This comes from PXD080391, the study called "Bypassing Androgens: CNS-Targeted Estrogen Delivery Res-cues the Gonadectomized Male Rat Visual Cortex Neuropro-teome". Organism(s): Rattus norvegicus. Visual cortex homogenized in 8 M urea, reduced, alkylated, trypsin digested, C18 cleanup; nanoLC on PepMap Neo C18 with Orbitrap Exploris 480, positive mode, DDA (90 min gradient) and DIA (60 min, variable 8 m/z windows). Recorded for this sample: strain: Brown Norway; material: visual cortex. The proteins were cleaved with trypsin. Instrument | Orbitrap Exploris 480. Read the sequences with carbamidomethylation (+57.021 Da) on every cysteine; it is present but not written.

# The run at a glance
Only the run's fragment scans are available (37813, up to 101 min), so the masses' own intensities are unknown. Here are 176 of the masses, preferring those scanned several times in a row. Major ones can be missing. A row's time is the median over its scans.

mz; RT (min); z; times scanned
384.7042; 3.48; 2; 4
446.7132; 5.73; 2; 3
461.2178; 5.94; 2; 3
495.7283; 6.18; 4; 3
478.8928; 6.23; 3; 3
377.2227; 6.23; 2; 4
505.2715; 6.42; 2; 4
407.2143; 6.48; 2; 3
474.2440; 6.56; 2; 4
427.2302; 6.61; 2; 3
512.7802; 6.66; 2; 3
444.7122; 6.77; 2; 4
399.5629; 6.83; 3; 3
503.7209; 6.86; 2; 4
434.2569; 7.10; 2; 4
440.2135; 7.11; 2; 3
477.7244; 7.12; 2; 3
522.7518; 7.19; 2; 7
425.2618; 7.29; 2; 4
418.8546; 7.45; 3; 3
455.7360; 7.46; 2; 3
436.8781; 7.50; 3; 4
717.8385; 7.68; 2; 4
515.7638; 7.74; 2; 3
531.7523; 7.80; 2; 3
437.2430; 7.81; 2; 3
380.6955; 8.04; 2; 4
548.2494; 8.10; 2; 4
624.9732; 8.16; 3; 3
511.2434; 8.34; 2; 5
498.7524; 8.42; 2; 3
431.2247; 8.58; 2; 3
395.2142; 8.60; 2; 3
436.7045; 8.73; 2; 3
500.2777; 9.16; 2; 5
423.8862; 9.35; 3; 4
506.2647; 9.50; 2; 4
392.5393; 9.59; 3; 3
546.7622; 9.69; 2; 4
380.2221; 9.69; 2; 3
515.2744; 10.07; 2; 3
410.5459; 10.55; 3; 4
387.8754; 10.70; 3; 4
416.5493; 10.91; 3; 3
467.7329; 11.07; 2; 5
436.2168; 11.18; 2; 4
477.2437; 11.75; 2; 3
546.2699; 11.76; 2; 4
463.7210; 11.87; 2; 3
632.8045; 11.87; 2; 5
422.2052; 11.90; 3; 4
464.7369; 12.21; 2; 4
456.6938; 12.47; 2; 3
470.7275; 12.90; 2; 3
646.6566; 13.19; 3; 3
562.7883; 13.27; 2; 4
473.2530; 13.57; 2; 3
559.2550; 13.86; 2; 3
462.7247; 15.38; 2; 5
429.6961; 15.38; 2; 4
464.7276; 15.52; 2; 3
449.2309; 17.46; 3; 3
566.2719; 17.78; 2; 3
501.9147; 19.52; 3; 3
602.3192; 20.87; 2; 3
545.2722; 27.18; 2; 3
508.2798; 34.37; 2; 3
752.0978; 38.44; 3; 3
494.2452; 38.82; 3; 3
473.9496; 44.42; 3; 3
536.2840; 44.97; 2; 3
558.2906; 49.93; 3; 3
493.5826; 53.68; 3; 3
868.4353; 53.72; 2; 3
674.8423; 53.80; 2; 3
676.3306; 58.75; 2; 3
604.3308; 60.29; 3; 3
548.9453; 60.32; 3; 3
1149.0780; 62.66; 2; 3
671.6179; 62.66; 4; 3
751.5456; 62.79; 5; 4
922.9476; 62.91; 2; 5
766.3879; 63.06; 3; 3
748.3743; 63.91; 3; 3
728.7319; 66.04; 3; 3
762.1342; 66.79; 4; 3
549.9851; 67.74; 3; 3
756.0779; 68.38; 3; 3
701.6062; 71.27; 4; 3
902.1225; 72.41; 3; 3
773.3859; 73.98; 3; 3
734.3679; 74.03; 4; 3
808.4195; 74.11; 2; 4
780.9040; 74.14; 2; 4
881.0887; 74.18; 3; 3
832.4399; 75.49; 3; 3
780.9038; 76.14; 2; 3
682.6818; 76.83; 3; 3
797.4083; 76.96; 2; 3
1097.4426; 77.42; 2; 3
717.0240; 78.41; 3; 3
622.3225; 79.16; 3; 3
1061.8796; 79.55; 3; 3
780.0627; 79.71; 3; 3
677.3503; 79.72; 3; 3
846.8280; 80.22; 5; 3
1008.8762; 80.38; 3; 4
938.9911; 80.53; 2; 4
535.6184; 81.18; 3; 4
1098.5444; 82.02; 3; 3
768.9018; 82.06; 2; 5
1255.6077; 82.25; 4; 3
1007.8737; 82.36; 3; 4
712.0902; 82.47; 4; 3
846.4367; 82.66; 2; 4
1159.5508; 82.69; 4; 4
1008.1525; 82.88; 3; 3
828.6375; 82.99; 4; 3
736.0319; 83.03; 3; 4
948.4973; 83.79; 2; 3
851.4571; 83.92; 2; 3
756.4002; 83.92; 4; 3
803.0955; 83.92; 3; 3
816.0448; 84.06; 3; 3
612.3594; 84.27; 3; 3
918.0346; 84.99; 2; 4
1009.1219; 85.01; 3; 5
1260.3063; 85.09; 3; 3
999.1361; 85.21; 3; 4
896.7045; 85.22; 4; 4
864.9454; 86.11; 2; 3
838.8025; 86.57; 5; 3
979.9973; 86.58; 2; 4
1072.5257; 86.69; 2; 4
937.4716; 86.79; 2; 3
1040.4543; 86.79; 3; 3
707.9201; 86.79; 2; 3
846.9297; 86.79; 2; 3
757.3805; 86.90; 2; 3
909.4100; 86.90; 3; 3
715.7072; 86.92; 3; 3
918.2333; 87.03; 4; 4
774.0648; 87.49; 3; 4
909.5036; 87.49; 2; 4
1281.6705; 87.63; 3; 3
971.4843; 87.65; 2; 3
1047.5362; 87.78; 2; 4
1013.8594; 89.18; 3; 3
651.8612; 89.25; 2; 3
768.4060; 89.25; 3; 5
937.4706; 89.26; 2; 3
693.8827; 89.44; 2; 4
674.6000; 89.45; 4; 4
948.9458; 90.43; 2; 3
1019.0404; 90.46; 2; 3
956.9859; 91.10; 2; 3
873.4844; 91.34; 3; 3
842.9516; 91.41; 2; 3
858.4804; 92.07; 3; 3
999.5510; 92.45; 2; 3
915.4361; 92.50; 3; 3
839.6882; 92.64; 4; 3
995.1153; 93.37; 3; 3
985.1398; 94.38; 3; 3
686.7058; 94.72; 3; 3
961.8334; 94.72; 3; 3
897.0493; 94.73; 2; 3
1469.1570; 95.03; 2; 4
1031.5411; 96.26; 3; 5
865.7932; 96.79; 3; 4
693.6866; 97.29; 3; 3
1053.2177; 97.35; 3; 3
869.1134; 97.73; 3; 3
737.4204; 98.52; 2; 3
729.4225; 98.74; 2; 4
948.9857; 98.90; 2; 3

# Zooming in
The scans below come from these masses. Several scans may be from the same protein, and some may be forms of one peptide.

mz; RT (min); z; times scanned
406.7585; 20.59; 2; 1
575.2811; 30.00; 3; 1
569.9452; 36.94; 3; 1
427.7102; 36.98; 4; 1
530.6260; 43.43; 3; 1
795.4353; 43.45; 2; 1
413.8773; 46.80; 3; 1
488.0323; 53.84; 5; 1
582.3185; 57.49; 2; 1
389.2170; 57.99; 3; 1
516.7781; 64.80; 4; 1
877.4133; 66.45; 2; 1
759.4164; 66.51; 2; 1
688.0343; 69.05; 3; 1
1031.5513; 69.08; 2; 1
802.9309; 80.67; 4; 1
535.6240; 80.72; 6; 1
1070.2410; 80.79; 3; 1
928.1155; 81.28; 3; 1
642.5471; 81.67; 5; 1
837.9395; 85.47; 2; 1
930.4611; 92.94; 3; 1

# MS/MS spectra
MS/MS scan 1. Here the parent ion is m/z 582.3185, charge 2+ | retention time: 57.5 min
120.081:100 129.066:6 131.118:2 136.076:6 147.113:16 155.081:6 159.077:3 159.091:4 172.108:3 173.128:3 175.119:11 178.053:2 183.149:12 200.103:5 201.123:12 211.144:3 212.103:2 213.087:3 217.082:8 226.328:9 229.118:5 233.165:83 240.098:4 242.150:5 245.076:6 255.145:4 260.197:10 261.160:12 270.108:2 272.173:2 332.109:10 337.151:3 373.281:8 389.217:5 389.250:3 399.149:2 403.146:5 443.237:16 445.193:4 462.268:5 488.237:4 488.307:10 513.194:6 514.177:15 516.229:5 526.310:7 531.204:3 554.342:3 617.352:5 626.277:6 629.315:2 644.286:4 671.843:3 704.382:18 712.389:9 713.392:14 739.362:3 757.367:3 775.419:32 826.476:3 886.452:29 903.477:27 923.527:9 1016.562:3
Proposed sequence: FIQASEDLLK
Match probability: 99%
Not ruled out: none found
Peak identities: 147.113 y1+ | 260.197 y2+ | 373.281 y3+ | 488.307 y4+ | 617.352 y5+ | 704.382 y6+ | 775.419 y7+ | 903.477 y8+ | 1016.562 y9+ | 261.160 b2+ | 389.217 b3+ | 886.452 y8-NH3+ | 233.165 a2+ | 159.077 internal-AS | 172.108 internal-QA-CO | 200.103 internal-QA | 201.123 internal-DL-CO | 217.082 internal-SE | 229.118 internal-DL | 242.150 internal-IQ | 245.076 internal-ED | 332.109 internal-SED | 403.146 internal-ASED | 445.193 internal-SEDL | 120.081 imm. F

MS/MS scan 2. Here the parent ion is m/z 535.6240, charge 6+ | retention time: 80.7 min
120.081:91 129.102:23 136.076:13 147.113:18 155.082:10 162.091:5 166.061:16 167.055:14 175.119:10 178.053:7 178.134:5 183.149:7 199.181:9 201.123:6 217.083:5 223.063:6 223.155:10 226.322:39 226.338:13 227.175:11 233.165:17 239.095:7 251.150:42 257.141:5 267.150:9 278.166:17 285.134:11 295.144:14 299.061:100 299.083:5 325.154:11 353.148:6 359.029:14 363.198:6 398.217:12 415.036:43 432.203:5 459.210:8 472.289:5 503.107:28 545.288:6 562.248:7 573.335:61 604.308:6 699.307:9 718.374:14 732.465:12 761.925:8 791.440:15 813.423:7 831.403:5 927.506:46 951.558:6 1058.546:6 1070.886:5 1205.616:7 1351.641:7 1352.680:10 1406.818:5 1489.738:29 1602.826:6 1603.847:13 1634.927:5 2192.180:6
Proposed sequence: FIQASEDLLKEHYIDLKDRPFFSGLVK
Match probability: 60%
Not ruled out: other (prob. 40%)
Peak identities: 147.113 y1+ | 1406.818 y12+ | 1634.927 y14+ | 2192.180 y18+ | 129.102 y1-H2O+ | 233.165 a2+ | 120.081 imm. F | 136.076 imm. Y

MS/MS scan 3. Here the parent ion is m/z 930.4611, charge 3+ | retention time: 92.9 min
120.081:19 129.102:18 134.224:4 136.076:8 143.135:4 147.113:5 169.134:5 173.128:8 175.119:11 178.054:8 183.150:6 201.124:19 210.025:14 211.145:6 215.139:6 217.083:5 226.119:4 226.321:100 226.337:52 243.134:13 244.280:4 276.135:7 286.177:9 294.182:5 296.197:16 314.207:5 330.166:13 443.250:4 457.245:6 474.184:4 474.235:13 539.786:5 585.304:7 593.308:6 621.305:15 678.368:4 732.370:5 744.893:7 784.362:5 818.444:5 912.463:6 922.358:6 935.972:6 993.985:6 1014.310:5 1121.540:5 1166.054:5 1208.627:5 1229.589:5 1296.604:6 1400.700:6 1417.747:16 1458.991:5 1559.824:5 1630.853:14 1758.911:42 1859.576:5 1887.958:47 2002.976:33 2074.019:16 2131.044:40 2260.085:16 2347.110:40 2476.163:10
Proposed sequence: LSLESEGANEGAAAAPELSALEEAFRR picked at isotope +1
Match probability: 90%
Not ruled out: none found
Peak identities: 175.119 y1+ | 678.368 y5+ | 539.786 y9++ | 1417.747 y12+ | 744.893 y13++ | 1559.824 y14+ | 1630.853 y15+ | 1758.911 y17+ | 1887.958 y18+ | 201.124 b2+ | 314.207 b3+ | 443.250 b4+ | 935.972 y18-NH3++ | 1121.540 y22-NH3++ | 1229.589 y24-NH3++ | 296.197 b3-H2O+ | 173.128 a2+ | 330.166 internal-SLE | 120.081 imm. F

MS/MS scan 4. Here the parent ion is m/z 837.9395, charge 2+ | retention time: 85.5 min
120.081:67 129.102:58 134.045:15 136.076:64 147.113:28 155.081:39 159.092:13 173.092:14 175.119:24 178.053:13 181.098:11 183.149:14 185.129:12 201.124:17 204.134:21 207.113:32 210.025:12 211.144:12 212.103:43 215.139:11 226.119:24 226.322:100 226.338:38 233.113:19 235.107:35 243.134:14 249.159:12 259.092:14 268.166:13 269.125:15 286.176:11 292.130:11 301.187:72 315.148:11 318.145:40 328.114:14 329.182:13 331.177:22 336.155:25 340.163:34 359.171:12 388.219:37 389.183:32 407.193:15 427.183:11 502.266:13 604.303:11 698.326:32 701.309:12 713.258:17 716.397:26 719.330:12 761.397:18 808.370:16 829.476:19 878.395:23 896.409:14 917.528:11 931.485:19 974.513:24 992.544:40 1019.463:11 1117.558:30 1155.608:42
Proposed sequence: AYTALYYLSQLSPGK
Match probability: 99%
Not ruled out: none found
Peak identities: 147.113 y1+ | 204.134 y2+ | 301.187 y3+ | 388.219 y4+ | 716.397 y7+ | 829.476 y8+ | 992.544 y9+ | 1155.608 y10+ | 235.107 b2+ | 336.155 b3+ | 407.193 b4+ | 129.102 y1-H2O+ | 318.145 b3-H2O+ | 389.183 b4-H2O+ | 502.266 b5-H2O+ | 207.113 a2+ | 268.166 internal-TAL-H2O | 286.176 internal-TAL | 329.182 internal-LSQ | 136.076 imm. Y

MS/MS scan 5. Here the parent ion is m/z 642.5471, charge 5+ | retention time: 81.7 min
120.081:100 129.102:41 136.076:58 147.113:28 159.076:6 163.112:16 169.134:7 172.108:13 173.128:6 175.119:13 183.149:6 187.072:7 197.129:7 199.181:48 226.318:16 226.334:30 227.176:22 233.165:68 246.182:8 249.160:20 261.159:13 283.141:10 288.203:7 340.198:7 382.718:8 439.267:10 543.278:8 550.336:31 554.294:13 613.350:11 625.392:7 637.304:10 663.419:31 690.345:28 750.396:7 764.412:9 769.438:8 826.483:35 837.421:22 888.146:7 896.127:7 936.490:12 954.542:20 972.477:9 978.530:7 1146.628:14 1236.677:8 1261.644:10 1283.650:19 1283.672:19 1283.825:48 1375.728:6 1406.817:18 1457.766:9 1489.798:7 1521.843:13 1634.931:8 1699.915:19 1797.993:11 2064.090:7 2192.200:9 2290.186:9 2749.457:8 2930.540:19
Compared with scan 1, the neutral mass is about 2045.08 Da heavier. Recurring here: scan 1's b2+ and y1+. Moved by the same mass: scan 1's y6+ to 2749.457 (y23+ here).
Proposed sequence: FIQASEDLLKEHYIDLKDRPFFSGLVK
Match probability: 90%
Not ruled out: none found
Peak identities: 147.113 y1+ | 246.182 y2+ | 1406.817 y12+ | 1521.843 y13+ | 1634.931 y14+ | 1797.993 y15+ | 2064.090 y17+ | 2192.200 y18+ | 888.146 y22+++ | 2749.457 y23+ | 261.159 b2+ | 129.102 y1-H2O+ | 2930.540 y25-H2O+ | 233.165 a2+ | 120.081 imm. F | 136.076 imm. Y
Likely also present: ILPNKVDPLVSLMMVEK, 3+, precursor 642.70. Ions: 227.176 b2+ | 637.304 y5+ | 837.421 y7+ | 936.490 y8+ | 1146.628 y10+ | 1699.915 y15+

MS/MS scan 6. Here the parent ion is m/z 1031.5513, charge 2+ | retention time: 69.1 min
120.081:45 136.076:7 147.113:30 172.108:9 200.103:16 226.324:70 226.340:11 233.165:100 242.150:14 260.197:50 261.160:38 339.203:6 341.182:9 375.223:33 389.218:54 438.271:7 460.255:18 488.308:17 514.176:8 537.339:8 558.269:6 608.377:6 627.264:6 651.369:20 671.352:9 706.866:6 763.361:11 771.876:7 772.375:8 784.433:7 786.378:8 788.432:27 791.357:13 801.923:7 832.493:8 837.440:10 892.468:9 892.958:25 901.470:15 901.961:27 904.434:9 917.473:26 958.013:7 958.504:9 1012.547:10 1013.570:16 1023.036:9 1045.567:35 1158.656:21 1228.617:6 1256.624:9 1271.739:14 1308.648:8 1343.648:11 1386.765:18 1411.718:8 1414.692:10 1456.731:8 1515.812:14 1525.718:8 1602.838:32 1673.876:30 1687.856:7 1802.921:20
Compared with scan 1, the neutral mass is about 898.47 Da heavier. Recurring here: that scan's b2+, b3+, y1+ and y2+. Shifted by that mass: that scan's y3+ to 1271.739 (y10+ here), y4+ to 1386.765 (y11+ here), y5+ to 1515.812 (y12+ here), y6+ to 1602.838 (y13+ here), y7+ to 1673.876 (y14+ here).
Proposed sequence: FIQASEDLLKEHYIDLK
Match probability: 99%
Not ruled out: none found
Peak identities: 147.113 y1+ | 260.197 y2+ | 375.223 y3+ | 488.308 y4+ | 651.369 y5+ | 788.432 y6+ | 917.473 y7+ | 1045.567 y8+ | 1158.656 y9+ | 1271.739 y10+ | 1386.765 y11+ | 1515.812 y12+ | 1602.838 y13+ | 801.923 y13++ | 1673.876 y14+ | 837.440 y14++ | 901.470 y15++ | 958.013 y16++ | 261.160 b2+ | 389.218 b3+ | 460.255 b4+ | 791.357 b7+ | 904.434 b8+ | 1411.718 b12+ | 1687.856 b14+ | 892.468 y15-H2O++ | 233.165 a2+ | 763.361 a7+ | 1023.036 precursor-NH3++ | 172.108 internal-QA-CO | 200.103 internal-QA | 242.150 internal-IQ | 558.269 internal-KEHY | 120.081 imm. F | 136.076 imm. Y

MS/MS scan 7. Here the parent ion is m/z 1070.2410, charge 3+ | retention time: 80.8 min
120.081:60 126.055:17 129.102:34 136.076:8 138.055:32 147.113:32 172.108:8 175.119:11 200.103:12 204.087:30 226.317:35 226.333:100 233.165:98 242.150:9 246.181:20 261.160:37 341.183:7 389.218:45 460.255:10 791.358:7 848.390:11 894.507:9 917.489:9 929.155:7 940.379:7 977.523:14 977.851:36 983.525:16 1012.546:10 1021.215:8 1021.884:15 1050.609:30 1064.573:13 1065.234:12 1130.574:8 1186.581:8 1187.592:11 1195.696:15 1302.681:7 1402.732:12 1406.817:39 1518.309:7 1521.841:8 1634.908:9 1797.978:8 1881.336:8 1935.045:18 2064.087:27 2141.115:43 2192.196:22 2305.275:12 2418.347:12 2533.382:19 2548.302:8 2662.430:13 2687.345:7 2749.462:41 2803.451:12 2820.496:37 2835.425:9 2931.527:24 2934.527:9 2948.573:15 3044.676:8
Same neutral mass as scan 5, at another charge. Recurring here: that scan's y1+, y2+, y12+, y13+, y15+, y17+, y18+ and y23+.
Proposed sequence: FIQASEDLLKEHYIDLKDRPFFSGLVK
Match probability: 99%
Not ruled out: none found
Peak identities: 147.113 y1+ | 246.181 y2+ | 894.507 y8+ | 1050.609 y9+ | 1406.817 y12+ | 1521.841 y13+ | 1797.978 y15+ | 1935.045 y16+ | 2064.087 y17+ | 2192.196 y18+ | 2305.275 y19+ | 2418.347 y20+ | 2533.382 y21+ | 2662.430 y22+ | 2749.462 y23+ | 2820.496 y24+ | 2948.573 y25+ | 983.525 y25+++ | 1021.215 y26+++ | 261.160 b2+ | 389.218 b3+ | 460.255 b4+ | 791.358 b7+ | 129.102 y1-H2O+ | 2803.451 y24-NH3+ | 2931.527 y25-NH3+ | 233.165 a2+ | 1064.573 precursor-NH3+++ | 172.108 internal-QA-CO | 200.103 internal-QA | 242.150 internal-IQ | 120.081 imm. F | 136.076 imm. Y

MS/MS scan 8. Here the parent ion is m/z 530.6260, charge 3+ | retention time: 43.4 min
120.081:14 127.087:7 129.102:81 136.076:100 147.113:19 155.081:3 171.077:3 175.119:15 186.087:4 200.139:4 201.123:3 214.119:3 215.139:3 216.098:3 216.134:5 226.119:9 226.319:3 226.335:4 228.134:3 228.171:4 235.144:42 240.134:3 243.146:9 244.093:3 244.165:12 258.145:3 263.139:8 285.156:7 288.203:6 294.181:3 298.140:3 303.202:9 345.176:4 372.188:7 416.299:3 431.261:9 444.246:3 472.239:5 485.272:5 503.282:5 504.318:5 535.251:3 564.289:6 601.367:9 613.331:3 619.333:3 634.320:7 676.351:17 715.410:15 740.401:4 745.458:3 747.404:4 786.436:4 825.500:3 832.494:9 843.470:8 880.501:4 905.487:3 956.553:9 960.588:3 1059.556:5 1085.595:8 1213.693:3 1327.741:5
Proposed sequence: YVNKEIQNAVQGVK
Match probability: 99%
Not ruled out: none found
Peak identities: 147.113 y1+ | 303.202 y3+ | 431.261 y4+ | 216.134 y4++ | 601.367 y6+ | 715.410 y7+ | 843.470 y8+ | 956.553 y9+ | 1085.595 y10+ | 1213.693 y11+ | 1327.741 y12+ | 263.139 b2+ | 634.320 b5+ | 747.404 b6+ | 129.102 y1-H2O+ | 228.171 y2-H2O+ | 235.144 a2+ | 186.087 internal-NA | 200.139 internal-VQ-CO | 214.119 internal-VN | 228.134 internal-VQ | 240.134 internal-KE-H2O | 243.146 internal-NK | 258.145 internal-KE | 285.156 internal-NAV | 372.188 internal-NKE | 485.272 internal-NKEI | 136.076 imm. Y

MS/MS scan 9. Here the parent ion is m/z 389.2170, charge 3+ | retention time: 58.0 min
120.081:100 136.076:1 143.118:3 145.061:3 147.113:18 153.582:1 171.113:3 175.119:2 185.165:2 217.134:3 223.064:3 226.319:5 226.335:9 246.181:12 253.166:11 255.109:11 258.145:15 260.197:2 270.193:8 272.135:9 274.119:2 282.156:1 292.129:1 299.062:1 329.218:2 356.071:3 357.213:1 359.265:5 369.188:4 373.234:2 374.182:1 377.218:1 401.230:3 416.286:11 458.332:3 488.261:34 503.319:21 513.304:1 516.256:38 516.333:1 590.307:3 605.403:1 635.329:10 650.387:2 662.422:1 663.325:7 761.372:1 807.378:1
Proposed sequence: DRPFFSGLVK
Match probability: 99%
Not ruled out: none found
Peak identities: 147.113 y1+ | 246.181 y2+ | 359.265 y3+ | 416.286 y4+ | 503.319 y5+ | 650.387 y6+ | 272.135 b2+ | 369.188 b3+ | 516.256 b4+ | 663.325 b5+ | 807.378 b7+ | 255.109 b2-NH3+ | 488.261 a4+ | 635.329 a5+ | 143.118 internal-GL-CO | 145.061 internal-SG | 171.113 internal-GL | 258.145 internal-SGL | 274.119 internal-FSG-H2O | 292.129 internal-FSG | 357.213 internal-SGLV | 401.230 internal-RPF | 120.081 imm. F

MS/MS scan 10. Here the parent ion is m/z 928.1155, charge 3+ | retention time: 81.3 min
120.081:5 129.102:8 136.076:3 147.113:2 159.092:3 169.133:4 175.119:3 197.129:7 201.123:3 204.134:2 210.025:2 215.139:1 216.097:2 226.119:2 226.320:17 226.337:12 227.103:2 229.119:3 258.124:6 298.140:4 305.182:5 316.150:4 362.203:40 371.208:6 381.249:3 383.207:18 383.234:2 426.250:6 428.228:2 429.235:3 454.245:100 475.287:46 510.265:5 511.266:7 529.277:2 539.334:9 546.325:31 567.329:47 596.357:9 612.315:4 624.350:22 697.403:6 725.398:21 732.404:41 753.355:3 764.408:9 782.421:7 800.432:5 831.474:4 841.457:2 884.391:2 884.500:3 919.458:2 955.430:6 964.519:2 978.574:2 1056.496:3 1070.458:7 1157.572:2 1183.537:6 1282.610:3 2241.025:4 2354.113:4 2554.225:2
Proposed sequence: IDSLLESDRQQSQVLDAMQDSFTR
Match probability: 90%
Not ruled out: none found
Peak identities: 175.119 y1+ | 510.265 y4+ | 753.355 y6+ | 884.391 y7+ | 955.430 y8+ | 1070.458 y9+ | 1183.537 y10+ | 1282.610 y11+ | 1056.496 y18++ | 2241.025 y19+ | 2354.113 y20+ | 2554.225 y22+ | 229.119 b2+ | 316.150 b3+ | 429.235 b4+ | 1157.572 b10+ | 298.140 b3-H2O+ | 201.123 a2+ | 120.081 imm. F

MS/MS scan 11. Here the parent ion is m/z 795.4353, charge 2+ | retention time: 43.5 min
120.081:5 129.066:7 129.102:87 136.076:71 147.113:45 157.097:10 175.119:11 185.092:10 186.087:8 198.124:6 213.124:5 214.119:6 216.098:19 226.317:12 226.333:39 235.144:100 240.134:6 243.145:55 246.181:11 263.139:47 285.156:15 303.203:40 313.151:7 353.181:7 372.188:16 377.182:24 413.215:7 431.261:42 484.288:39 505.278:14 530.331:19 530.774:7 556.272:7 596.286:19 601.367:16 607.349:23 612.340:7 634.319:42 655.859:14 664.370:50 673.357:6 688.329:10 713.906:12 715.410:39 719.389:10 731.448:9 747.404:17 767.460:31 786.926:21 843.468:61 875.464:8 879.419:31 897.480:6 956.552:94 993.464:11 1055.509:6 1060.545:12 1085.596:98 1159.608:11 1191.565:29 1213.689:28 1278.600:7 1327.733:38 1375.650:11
The same neutral mass as scan 8, in a different charge state and at about the same time. Shared peaks include scan 8's y4+, y6+, y7+, y8+, y9+, y10+, y11+ and y12+.
Proposed sequence: YVNKEIQNAVQGVK
Match probability: 99%
Not ruled out: none found
Peak identities: 147.113 y1+ | 246.181 y2+ | 303.203 y3+ | 431.261 y4+ | 530.331 y5+ | 601.367 y6+ | 715.410 y7+ | 843.468 y8+ | 956.552 y9+ | 1085.596 y10+ | 1213.689 y11+ | 607.349 y11++ | 1327.733 y12+ | 664.370 y12++ | 713.906 y13++ | 263.139 b2+ | 377.182 b3+ | 505.278 b4+ | 634.319 b5+ | 747.404 b6+ | 875.464 b7+ | 1060.545 b9+ | 530.774 b9++ | 1159.608 b10+ | 129.102 y1-H2O+ | 655.859 y12-NH3++ | 235.144 a2+ | 786.926 precursor-NH3++ | 157.097 internal-GV | 186.087 internal-NA | 214.119 internal-VN | 243.145 internal-NK | 285.156 internal-NAV | 372.188 internal-NKE | 413.215 internal-QNAV | 136.076 imm. Y
Likely also present: TNPSPTNPFSSDAQK, 2+, precursor 795.87. Ions: 216.098 b2+ | 313.151 b3+ | 879.419 y8+ | 993.464 y9+ | 1191.565 y11+ | 1278.600 y12+ | 1375.650 y13+

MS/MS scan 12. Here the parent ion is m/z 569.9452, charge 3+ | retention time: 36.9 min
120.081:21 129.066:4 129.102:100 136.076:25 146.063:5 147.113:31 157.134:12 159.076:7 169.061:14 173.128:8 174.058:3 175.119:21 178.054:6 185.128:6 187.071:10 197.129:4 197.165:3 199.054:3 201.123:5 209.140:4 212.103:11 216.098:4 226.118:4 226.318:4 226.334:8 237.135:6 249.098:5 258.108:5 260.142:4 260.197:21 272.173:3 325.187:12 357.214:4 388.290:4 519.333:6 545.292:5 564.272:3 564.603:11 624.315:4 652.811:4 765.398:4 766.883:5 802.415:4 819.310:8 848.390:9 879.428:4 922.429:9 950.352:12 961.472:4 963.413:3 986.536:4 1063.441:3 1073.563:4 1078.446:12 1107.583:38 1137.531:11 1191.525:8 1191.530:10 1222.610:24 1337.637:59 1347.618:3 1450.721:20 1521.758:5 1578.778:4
Proposed sequence: EGALDDTRDSEMKLK
Match probability: 99%
Not ruled out: none found
Peak identities: 147.113 y1+ | 260.197 y2+ | 388.290 y3+ | 519.333 y4+ | 1107.583 y9+ | 1222.610 y10+ | 1337.637 y11+ | 1450.721 y12+ | 1521.758 y13+ | 1578.778 y14+ | 187.071 b2+ | 258.108 b3+ | 129.102 y1-H2O+ | 545.292 y9-H2O++ | 169.061 b2-H2O+ | 159.076 a2+ | 564.272 precursor-NH3+++

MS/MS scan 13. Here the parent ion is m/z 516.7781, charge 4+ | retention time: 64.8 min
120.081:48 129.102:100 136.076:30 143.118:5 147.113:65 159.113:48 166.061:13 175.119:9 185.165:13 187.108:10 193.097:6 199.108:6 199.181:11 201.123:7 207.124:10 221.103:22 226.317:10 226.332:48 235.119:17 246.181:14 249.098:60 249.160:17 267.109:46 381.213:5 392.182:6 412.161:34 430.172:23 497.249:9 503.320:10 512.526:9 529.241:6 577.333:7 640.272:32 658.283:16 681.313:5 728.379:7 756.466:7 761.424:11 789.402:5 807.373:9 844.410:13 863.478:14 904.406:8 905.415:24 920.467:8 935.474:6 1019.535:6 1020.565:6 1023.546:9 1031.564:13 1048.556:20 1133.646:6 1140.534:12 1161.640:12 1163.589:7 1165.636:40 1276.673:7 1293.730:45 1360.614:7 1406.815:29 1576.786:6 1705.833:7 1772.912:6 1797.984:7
Against scan 9, the neutral mass is about 898.45 Da heavier. The peaks in common include scan 9's y1+, y2+ and y5+. Moved by the same mass: that scan's b7+ to 1705.833 (b14+ here).
Proposed sequence: EHYIDLKDRPFFSGLVK
Match probability: 99%
Not ruled out: none found
Peak identities: 147.113 y1+ | 246.181 y2+ | 503.320 y5+ | 1165.636 y10+ | 1293.730 y11+ | 1406.815 y12+ | 761.424 y13++ | 1797.984 y15+ | 267.109 b2+ | 430.172 b3+ | 658.283 b5+ | 1705.833 b14+ | 129.102 y1-H2O+ | 249.098 b2-H2O+ | 412.161 b3-H2O+ | 640.272 b5-H2O+ | 844.410 b14-H2O++ | 512.526 precursor-NH3++++ | 392.182 internal-YID | 529.241 internal-HYID | 120.081 imm. F | 136.076 imm. Y

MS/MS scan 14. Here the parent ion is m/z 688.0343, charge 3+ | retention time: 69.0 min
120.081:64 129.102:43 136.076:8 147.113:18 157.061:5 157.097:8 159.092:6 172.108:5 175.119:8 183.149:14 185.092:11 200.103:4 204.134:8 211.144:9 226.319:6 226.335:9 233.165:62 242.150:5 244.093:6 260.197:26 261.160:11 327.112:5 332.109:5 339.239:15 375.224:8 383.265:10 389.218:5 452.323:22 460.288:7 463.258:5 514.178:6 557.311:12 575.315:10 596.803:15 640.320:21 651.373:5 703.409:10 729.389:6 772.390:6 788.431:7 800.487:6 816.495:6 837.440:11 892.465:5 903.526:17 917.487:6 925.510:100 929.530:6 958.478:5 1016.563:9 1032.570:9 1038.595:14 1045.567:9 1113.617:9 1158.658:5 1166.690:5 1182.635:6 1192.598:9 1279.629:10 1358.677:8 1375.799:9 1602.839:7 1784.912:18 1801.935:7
The same neutral mass as scan 6, in a different charge state and at about the same time. The peaks in common include scan 6's y2+, y3+, y5+, y6+, y8+, y9+, y13+ and y14++.
Proposed sequence: FIQASEDLLKEHYIDLK
Match probability: 99%
Not ruled out: none found
Peak identities: 147.113 y1+ | 260.197 y2+ | 375.224 y3+ | 651.373 y5+ | 788.431 y6+ | 1045.567 y8+ | 1158.658 y9+ | 1602.839 y13+ | 837.440 y14++ | 1801.935 y15+ | 261.160 b2+ | 389.218 b3+ | 129.102 y1-H2O+ | 892.465 y15-H2O++ | 233.165 a2+ | 332.109 internal-SED | 120.081 imm. F | 136.076 imm. Y

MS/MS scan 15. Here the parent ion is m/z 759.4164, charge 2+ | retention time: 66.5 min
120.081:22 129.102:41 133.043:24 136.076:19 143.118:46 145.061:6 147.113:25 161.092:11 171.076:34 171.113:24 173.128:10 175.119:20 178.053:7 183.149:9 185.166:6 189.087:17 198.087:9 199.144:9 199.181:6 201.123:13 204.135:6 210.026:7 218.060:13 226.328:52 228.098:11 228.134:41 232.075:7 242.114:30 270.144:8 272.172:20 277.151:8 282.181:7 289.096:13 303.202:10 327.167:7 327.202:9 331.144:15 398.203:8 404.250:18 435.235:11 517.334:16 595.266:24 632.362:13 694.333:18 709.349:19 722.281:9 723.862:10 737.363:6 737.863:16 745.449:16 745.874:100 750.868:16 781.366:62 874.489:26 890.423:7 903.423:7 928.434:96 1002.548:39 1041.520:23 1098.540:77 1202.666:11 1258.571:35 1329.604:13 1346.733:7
Proposed sequence: unknown

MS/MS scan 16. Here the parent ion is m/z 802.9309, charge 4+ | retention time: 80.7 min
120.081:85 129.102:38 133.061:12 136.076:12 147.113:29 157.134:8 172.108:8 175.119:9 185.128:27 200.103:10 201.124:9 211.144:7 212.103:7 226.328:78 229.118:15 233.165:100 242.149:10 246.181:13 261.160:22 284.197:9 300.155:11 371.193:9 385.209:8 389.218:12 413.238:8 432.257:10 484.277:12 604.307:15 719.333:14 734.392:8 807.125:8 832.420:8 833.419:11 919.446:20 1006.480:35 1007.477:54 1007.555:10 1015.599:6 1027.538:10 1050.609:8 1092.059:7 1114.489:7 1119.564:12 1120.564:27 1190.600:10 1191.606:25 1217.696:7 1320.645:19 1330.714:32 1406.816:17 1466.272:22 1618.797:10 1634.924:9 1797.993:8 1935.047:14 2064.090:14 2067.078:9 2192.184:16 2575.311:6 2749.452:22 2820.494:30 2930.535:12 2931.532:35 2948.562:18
Same neutral mass as scan 5, at another charge. The peaks in common include that scan's y1+, y2+, y12+, y14+, y15+, y17+, y18+ and y23+.
Proposed sequence: FIQASEDLLKEHYIDLKDRPFFSGLVK
Match probability: 90%
Not ruled out: none found
Peak identities: 147.113 y1+ | 246.181 y2+ | 1050.609 y9+ | 1406.816 y12+ | 1634.924 y14+ | 1797.993 y15+ | 1935.047 y16+ | 2064.090 y17+ | 2192.184 y18+ | 2749.452 y23+ | 2820.494 y24+ | 2948.562 y25+ | 261.160 b2+ | 389.218 b3+ | 129.102 y1-H2O+ | 2930.535 y25-H2O+ | 2931.532 y25-NH3+ | 1466.272 y25-NH3++ | 233.165 a2+ | 172.108 internal-QA-CO | 200.103 internal-QA | 201.124 internal-DL-CO | 229.118 internal-DL | 242.149 internal-IQ | 120.081 imm. F | 136.076 imm. Y
Likely also present: LAVEALSSLDGDLSGR, 2+, precursor 801.92. Ions: 175.119 y1+ | 185.128 b2+ | 284.197 b3+ | 413.238 b4+ | 432.257 y4+ | 484.277 b5+ | 604.307 y6+ | 719.333 y7+ | 832.420 y8+ | 919.446 y9+ | 1006.480 y10+ | 1119.564 y11+ | 1190.600 y12+

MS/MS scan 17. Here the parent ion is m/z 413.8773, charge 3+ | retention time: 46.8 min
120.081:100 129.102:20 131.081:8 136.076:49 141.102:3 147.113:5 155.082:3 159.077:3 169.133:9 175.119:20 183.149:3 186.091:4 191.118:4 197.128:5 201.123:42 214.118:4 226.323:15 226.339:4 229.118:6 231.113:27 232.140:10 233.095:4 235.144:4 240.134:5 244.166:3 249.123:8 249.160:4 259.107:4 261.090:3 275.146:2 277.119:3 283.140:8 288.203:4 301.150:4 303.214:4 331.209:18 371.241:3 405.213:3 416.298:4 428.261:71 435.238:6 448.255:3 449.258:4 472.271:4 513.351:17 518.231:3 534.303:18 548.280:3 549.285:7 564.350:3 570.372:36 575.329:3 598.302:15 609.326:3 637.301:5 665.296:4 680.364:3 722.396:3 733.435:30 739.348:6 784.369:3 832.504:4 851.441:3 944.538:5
Proposed sequence: MEKEFFPVGR
Match probability: 99%
Not ruled out: none found
Peak identities: 175.119 y1+ | 232.140 y2+ | 331.209 y3+ | 428.261 y4+ | 575.329 y5+ | 722.396 y6+ | 851.441 y7+ | 261.090 b2+ | 518.231 b4+ | 665.296 b5+ | 186.091 b3-H2O++ | 233.095 a2+ | 637.301 a5+ | 405.213 internal-KEF | 120.081 imm. F
Likely also present: EFEVYGPIKR, 3+, precursor 413.22. Ions: 277.119 b2+ | 303.214 y2+ | 416.298 y3+ | 513.351 y4+ | 570.372 y5+ | 733.435 y6+ | 832.504 y7+

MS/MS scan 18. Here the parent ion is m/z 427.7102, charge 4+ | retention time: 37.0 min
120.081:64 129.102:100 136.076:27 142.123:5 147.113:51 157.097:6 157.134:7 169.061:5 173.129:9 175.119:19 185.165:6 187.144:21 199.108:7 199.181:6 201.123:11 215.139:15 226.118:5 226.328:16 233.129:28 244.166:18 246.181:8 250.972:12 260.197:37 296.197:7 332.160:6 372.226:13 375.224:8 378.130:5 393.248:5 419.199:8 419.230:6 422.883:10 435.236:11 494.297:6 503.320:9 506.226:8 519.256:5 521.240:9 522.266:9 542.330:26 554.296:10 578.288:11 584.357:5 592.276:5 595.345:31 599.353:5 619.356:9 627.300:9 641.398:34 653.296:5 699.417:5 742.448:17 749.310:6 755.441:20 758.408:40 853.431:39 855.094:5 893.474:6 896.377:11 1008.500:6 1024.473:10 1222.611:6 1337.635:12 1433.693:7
Same neutral mass as scan 12, at another charge and at about the same time. The peaks in common include scan 12's y1+, y2+, y10+ and y11+.
Proposed sequence: EGALDDTRDSEMKLK
Match probability: 90%
Not ruled out: none found
Peak identities: 147.113 y1+ | 260.197 y2+ | 554.296 y9++ | 1222.611 y10+ | 1337.635 y11+ | 521.240 b14+++ | 129.102 y1-H2O+ | 1433.693 y12-NH3+ | 169.061 b2-H2O+
Likely also present: KFDDFQKDLK, 3+, precursor 428.56. Ions: 375.224 y3+ | 503.320 y4+ | 506.226 b4+ | 653.296 b5+ | 893.474 y7+ | 1008.500 y8+ | 1024.473 b8+

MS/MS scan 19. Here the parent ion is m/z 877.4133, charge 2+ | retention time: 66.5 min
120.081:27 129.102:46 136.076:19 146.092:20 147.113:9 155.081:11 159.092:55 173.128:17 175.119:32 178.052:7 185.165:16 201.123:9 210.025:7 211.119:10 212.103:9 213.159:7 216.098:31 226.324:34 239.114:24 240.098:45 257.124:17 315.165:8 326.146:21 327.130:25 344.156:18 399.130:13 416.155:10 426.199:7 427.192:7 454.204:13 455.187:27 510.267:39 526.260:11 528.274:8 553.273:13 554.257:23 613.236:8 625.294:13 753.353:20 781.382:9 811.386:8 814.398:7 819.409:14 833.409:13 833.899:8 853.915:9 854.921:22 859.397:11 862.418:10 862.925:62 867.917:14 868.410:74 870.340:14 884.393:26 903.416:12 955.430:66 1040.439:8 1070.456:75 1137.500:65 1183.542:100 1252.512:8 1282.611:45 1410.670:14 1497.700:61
Against scan 10, the neutral mass is about 1028.51 Da lighter. Shared peaks include scan 10's y1+, y4+, y6+, y7+, y8+, y9+, y10+ and y11+.
Proposed sequence: QQSQVLDAMQDSFTR
Match probability: 99%
Not ruled out: none found
Peak identities: 175.119 y1+ | 510.267 y4+ | 625.294 y5+ | 753.353 y6+ | 884.393 y7+ | 955.430 y8+ | 1070.456 y9+ | 1183.542 y10+ | 1282.611 y11+ | 1410.670 y12+ | 1497.700 y13+ | 257.124 b2+ | 344.156 b3+ | 239.114 b2-H2O+ | 240.098 b2-NH3+ | 326.146 b3-H2O+ | 327.130 b3-NH3+ | 454.204 b4-H2O+ | 455.187 b4-NH3+ | 553.273 b5-H2O+ | 554.257 b5-NH3+ | 781.382 b7-H2O+ | 868.410 precursor-H2O++ | 185.165 internal-VL-CO | 213.159 internal-VL | 216.098 internal-QS | 315.165 internal-SQV | 120.081 imm. F

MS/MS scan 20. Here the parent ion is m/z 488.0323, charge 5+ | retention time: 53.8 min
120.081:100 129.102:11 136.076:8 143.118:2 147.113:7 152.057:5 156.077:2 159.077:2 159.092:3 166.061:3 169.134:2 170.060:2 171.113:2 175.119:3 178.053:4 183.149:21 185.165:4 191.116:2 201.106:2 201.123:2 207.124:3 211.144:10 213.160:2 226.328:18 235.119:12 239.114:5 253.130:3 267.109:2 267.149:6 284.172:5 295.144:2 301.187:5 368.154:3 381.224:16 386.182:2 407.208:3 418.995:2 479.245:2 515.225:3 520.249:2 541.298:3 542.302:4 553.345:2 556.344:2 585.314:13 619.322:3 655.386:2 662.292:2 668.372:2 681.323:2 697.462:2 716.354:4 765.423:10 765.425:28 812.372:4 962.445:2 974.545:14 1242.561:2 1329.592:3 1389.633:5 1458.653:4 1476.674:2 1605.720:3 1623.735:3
Proposed sequence: FFTHEPQDIHHFSPMGFPHK
Match probability: 90%
Not ruled out: none found
Peak identities: 147.113 y1+ | 284.172 y2+ | 381.224 y3+ | 191.116 y3++ | 585.314 y5+ | 716.354 y6+ | 407.208 y7++ | 295.144 b2+ | 662.292 b5+ | 1389.633 b11+ | 1623.735 b13+ | 812.372 b13++ | 129.102 y1-H2O+ | 1605.720 b13-H2O+ | 267.149 a2+ | 207.124 internal-PH-CO | 235.119 internal-PH | 239.114 internal-TH | 267.109 internal-HE | 368.154 internal-THE | 386.182 internal-FTH | 515.225 internal-FTHE | 120.081 imm. F

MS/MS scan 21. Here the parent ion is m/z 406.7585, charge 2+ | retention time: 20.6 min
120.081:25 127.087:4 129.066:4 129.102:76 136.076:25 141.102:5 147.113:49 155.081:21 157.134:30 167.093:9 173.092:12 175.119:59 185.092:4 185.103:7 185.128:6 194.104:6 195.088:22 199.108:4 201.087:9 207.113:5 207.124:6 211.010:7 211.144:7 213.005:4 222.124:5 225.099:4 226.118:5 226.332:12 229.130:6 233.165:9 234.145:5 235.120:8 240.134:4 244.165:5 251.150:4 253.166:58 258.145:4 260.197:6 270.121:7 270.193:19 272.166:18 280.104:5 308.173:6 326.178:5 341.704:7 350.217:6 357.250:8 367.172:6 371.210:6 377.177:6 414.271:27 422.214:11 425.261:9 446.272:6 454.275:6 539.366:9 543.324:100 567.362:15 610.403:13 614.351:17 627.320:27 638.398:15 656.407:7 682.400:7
Proposed sequence: LRPSLAR
Match probability: 98%
Not ruled out: none found
Peak identities: 175.119 y1+ | 446.272 y4+ | 543.324 y5+ | 272.166 y5++ | 350.217 y6++ | 270.193 b2+ | 454.275 b4+ | 567.362 b5+ | 638.398 b6+ | 229.130 y2-NH3+ | 682.400 y6-NH3+ | 341.704 y6-NH3++ | 253.166 b2-NH3+ | 539.366 a5+ | 610.403 a6+

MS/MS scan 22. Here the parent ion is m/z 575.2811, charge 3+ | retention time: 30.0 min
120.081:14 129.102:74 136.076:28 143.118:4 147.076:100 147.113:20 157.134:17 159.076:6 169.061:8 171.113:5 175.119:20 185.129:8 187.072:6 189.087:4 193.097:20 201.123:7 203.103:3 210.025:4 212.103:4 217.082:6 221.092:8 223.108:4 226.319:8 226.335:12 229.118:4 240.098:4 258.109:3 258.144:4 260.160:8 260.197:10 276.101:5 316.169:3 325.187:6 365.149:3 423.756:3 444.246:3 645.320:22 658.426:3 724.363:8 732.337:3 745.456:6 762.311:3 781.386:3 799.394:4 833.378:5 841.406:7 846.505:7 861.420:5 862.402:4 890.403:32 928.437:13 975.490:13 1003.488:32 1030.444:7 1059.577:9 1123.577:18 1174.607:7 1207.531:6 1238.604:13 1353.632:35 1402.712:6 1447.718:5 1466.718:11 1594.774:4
Against scan 12, the neutral mass is about 16.01 Da heavier. Shared peaks include that scan's b2+, b3+, y1+ and y2+. Shifted by that mass: scan 12's y9+ to 1123.577, y10+ to 1238.604, y11+ to 1353.632, y12+ to 1466.718, y14+ to 1594.774.
Proposed sequence: EGALDDTRDSEM(ox)KLK
Match probability: 90%
Not ruled out: none found
Peak identities: 147.113 y1+ | 260.197 y2+ | 1123.577 y9+ | 1238.604 y10+ | 1353.632 y11+ | 1466.718 y12+ | 1594.774 y14+ | 187.072 b2+ | 258.109 b3+ | 129.102 y1-H2O+ | 1059.577 y9-CH4SO+ | 1174.607 y10-CH4SO+ | 1402.712 y12-CH4SO+ | 169.061 b2-H2O+ | 240.098 b3-H2O+ | 159.076 a2+

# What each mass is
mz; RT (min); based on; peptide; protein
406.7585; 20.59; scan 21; LRPSLAR; Cryzl1
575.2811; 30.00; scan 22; EGALDDTRDSEM(ox)KLK; Clu
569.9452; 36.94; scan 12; EGALDDTRDSEMKLK; Clu
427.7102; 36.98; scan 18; EGALDDTRDSEMKLK; Clu
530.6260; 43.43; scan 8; YVNKEIQNAVQGVK; Clu
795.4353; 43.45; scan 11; YVNKEIQNAVQGVK; Clu
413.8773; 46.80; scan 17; MEKEFFPVGR; Cryzl1
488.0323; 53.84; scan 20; FFTHEPQDIHHFSPMGFPHK; Clu
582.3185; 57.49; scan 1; FIQASEDLLK; Nme1
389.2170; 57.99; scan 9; DRPFFSGLVK; Nme1
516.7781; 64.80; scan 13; EHYIDLKDRPFFSGLVK; Nme1
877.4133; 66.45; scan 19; QQSQVLDAMQDSFTR; Clu
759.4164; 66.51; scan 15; unassigned; -
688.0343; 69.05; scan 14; FIQASEDLLKEHYIDLK; Nme1
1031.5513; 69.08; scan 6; FIQASEDLLKEHYIDLK; Nme1
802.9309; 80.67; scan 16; FIQASEDLLKEHYIDLKDRPFFSGLVK; Nme1
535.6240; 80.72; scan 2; FIQASEDLLKEHYIDLKDRPFFSGLVK (uncertain); Nme1, if the peptide is right
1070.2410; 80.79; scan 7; FIQASEDLLKEHYIDLKDRPFFSGLVK; Nme1
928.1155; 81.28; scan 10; IDSLLESDRQQSQVLDAMQDSFTR; Clu
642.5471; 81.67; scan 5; FIQASEDLLKEHYIDLKDRPFFSGLVK; Nme1
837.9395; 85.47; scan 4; AYTALYYLSQLSPGK; Cryzl1
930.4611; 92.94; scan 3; LSLESEGANEGAAAAPELSALEEAFRR picked at isotope +1; Tppp

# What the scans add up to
- Scans 1, 5, 6, 7, 9, 13, 14 and 16: 5 peptides of Nucleoside diphosphate kinase A (Nme1, Q05982). These scans cover residues 40-66 of its 152 residues. Scan 2 may belong here too.
- Scans 4, 17 and 21: 3 peptides of Crystallin zeta like 1 (Cryzl1, Q5XI39). These scans cover residues 55-64, 132-146 and 188-194 of its 348 residues.
- Scans 8, 10, 11, 12, 18, 19, 20 and 22: 5 peptides of Clusterin (Clu, P05371). These scans cover residues 40-53, 81-95, 158-181 and 194-213 of its 447 residues.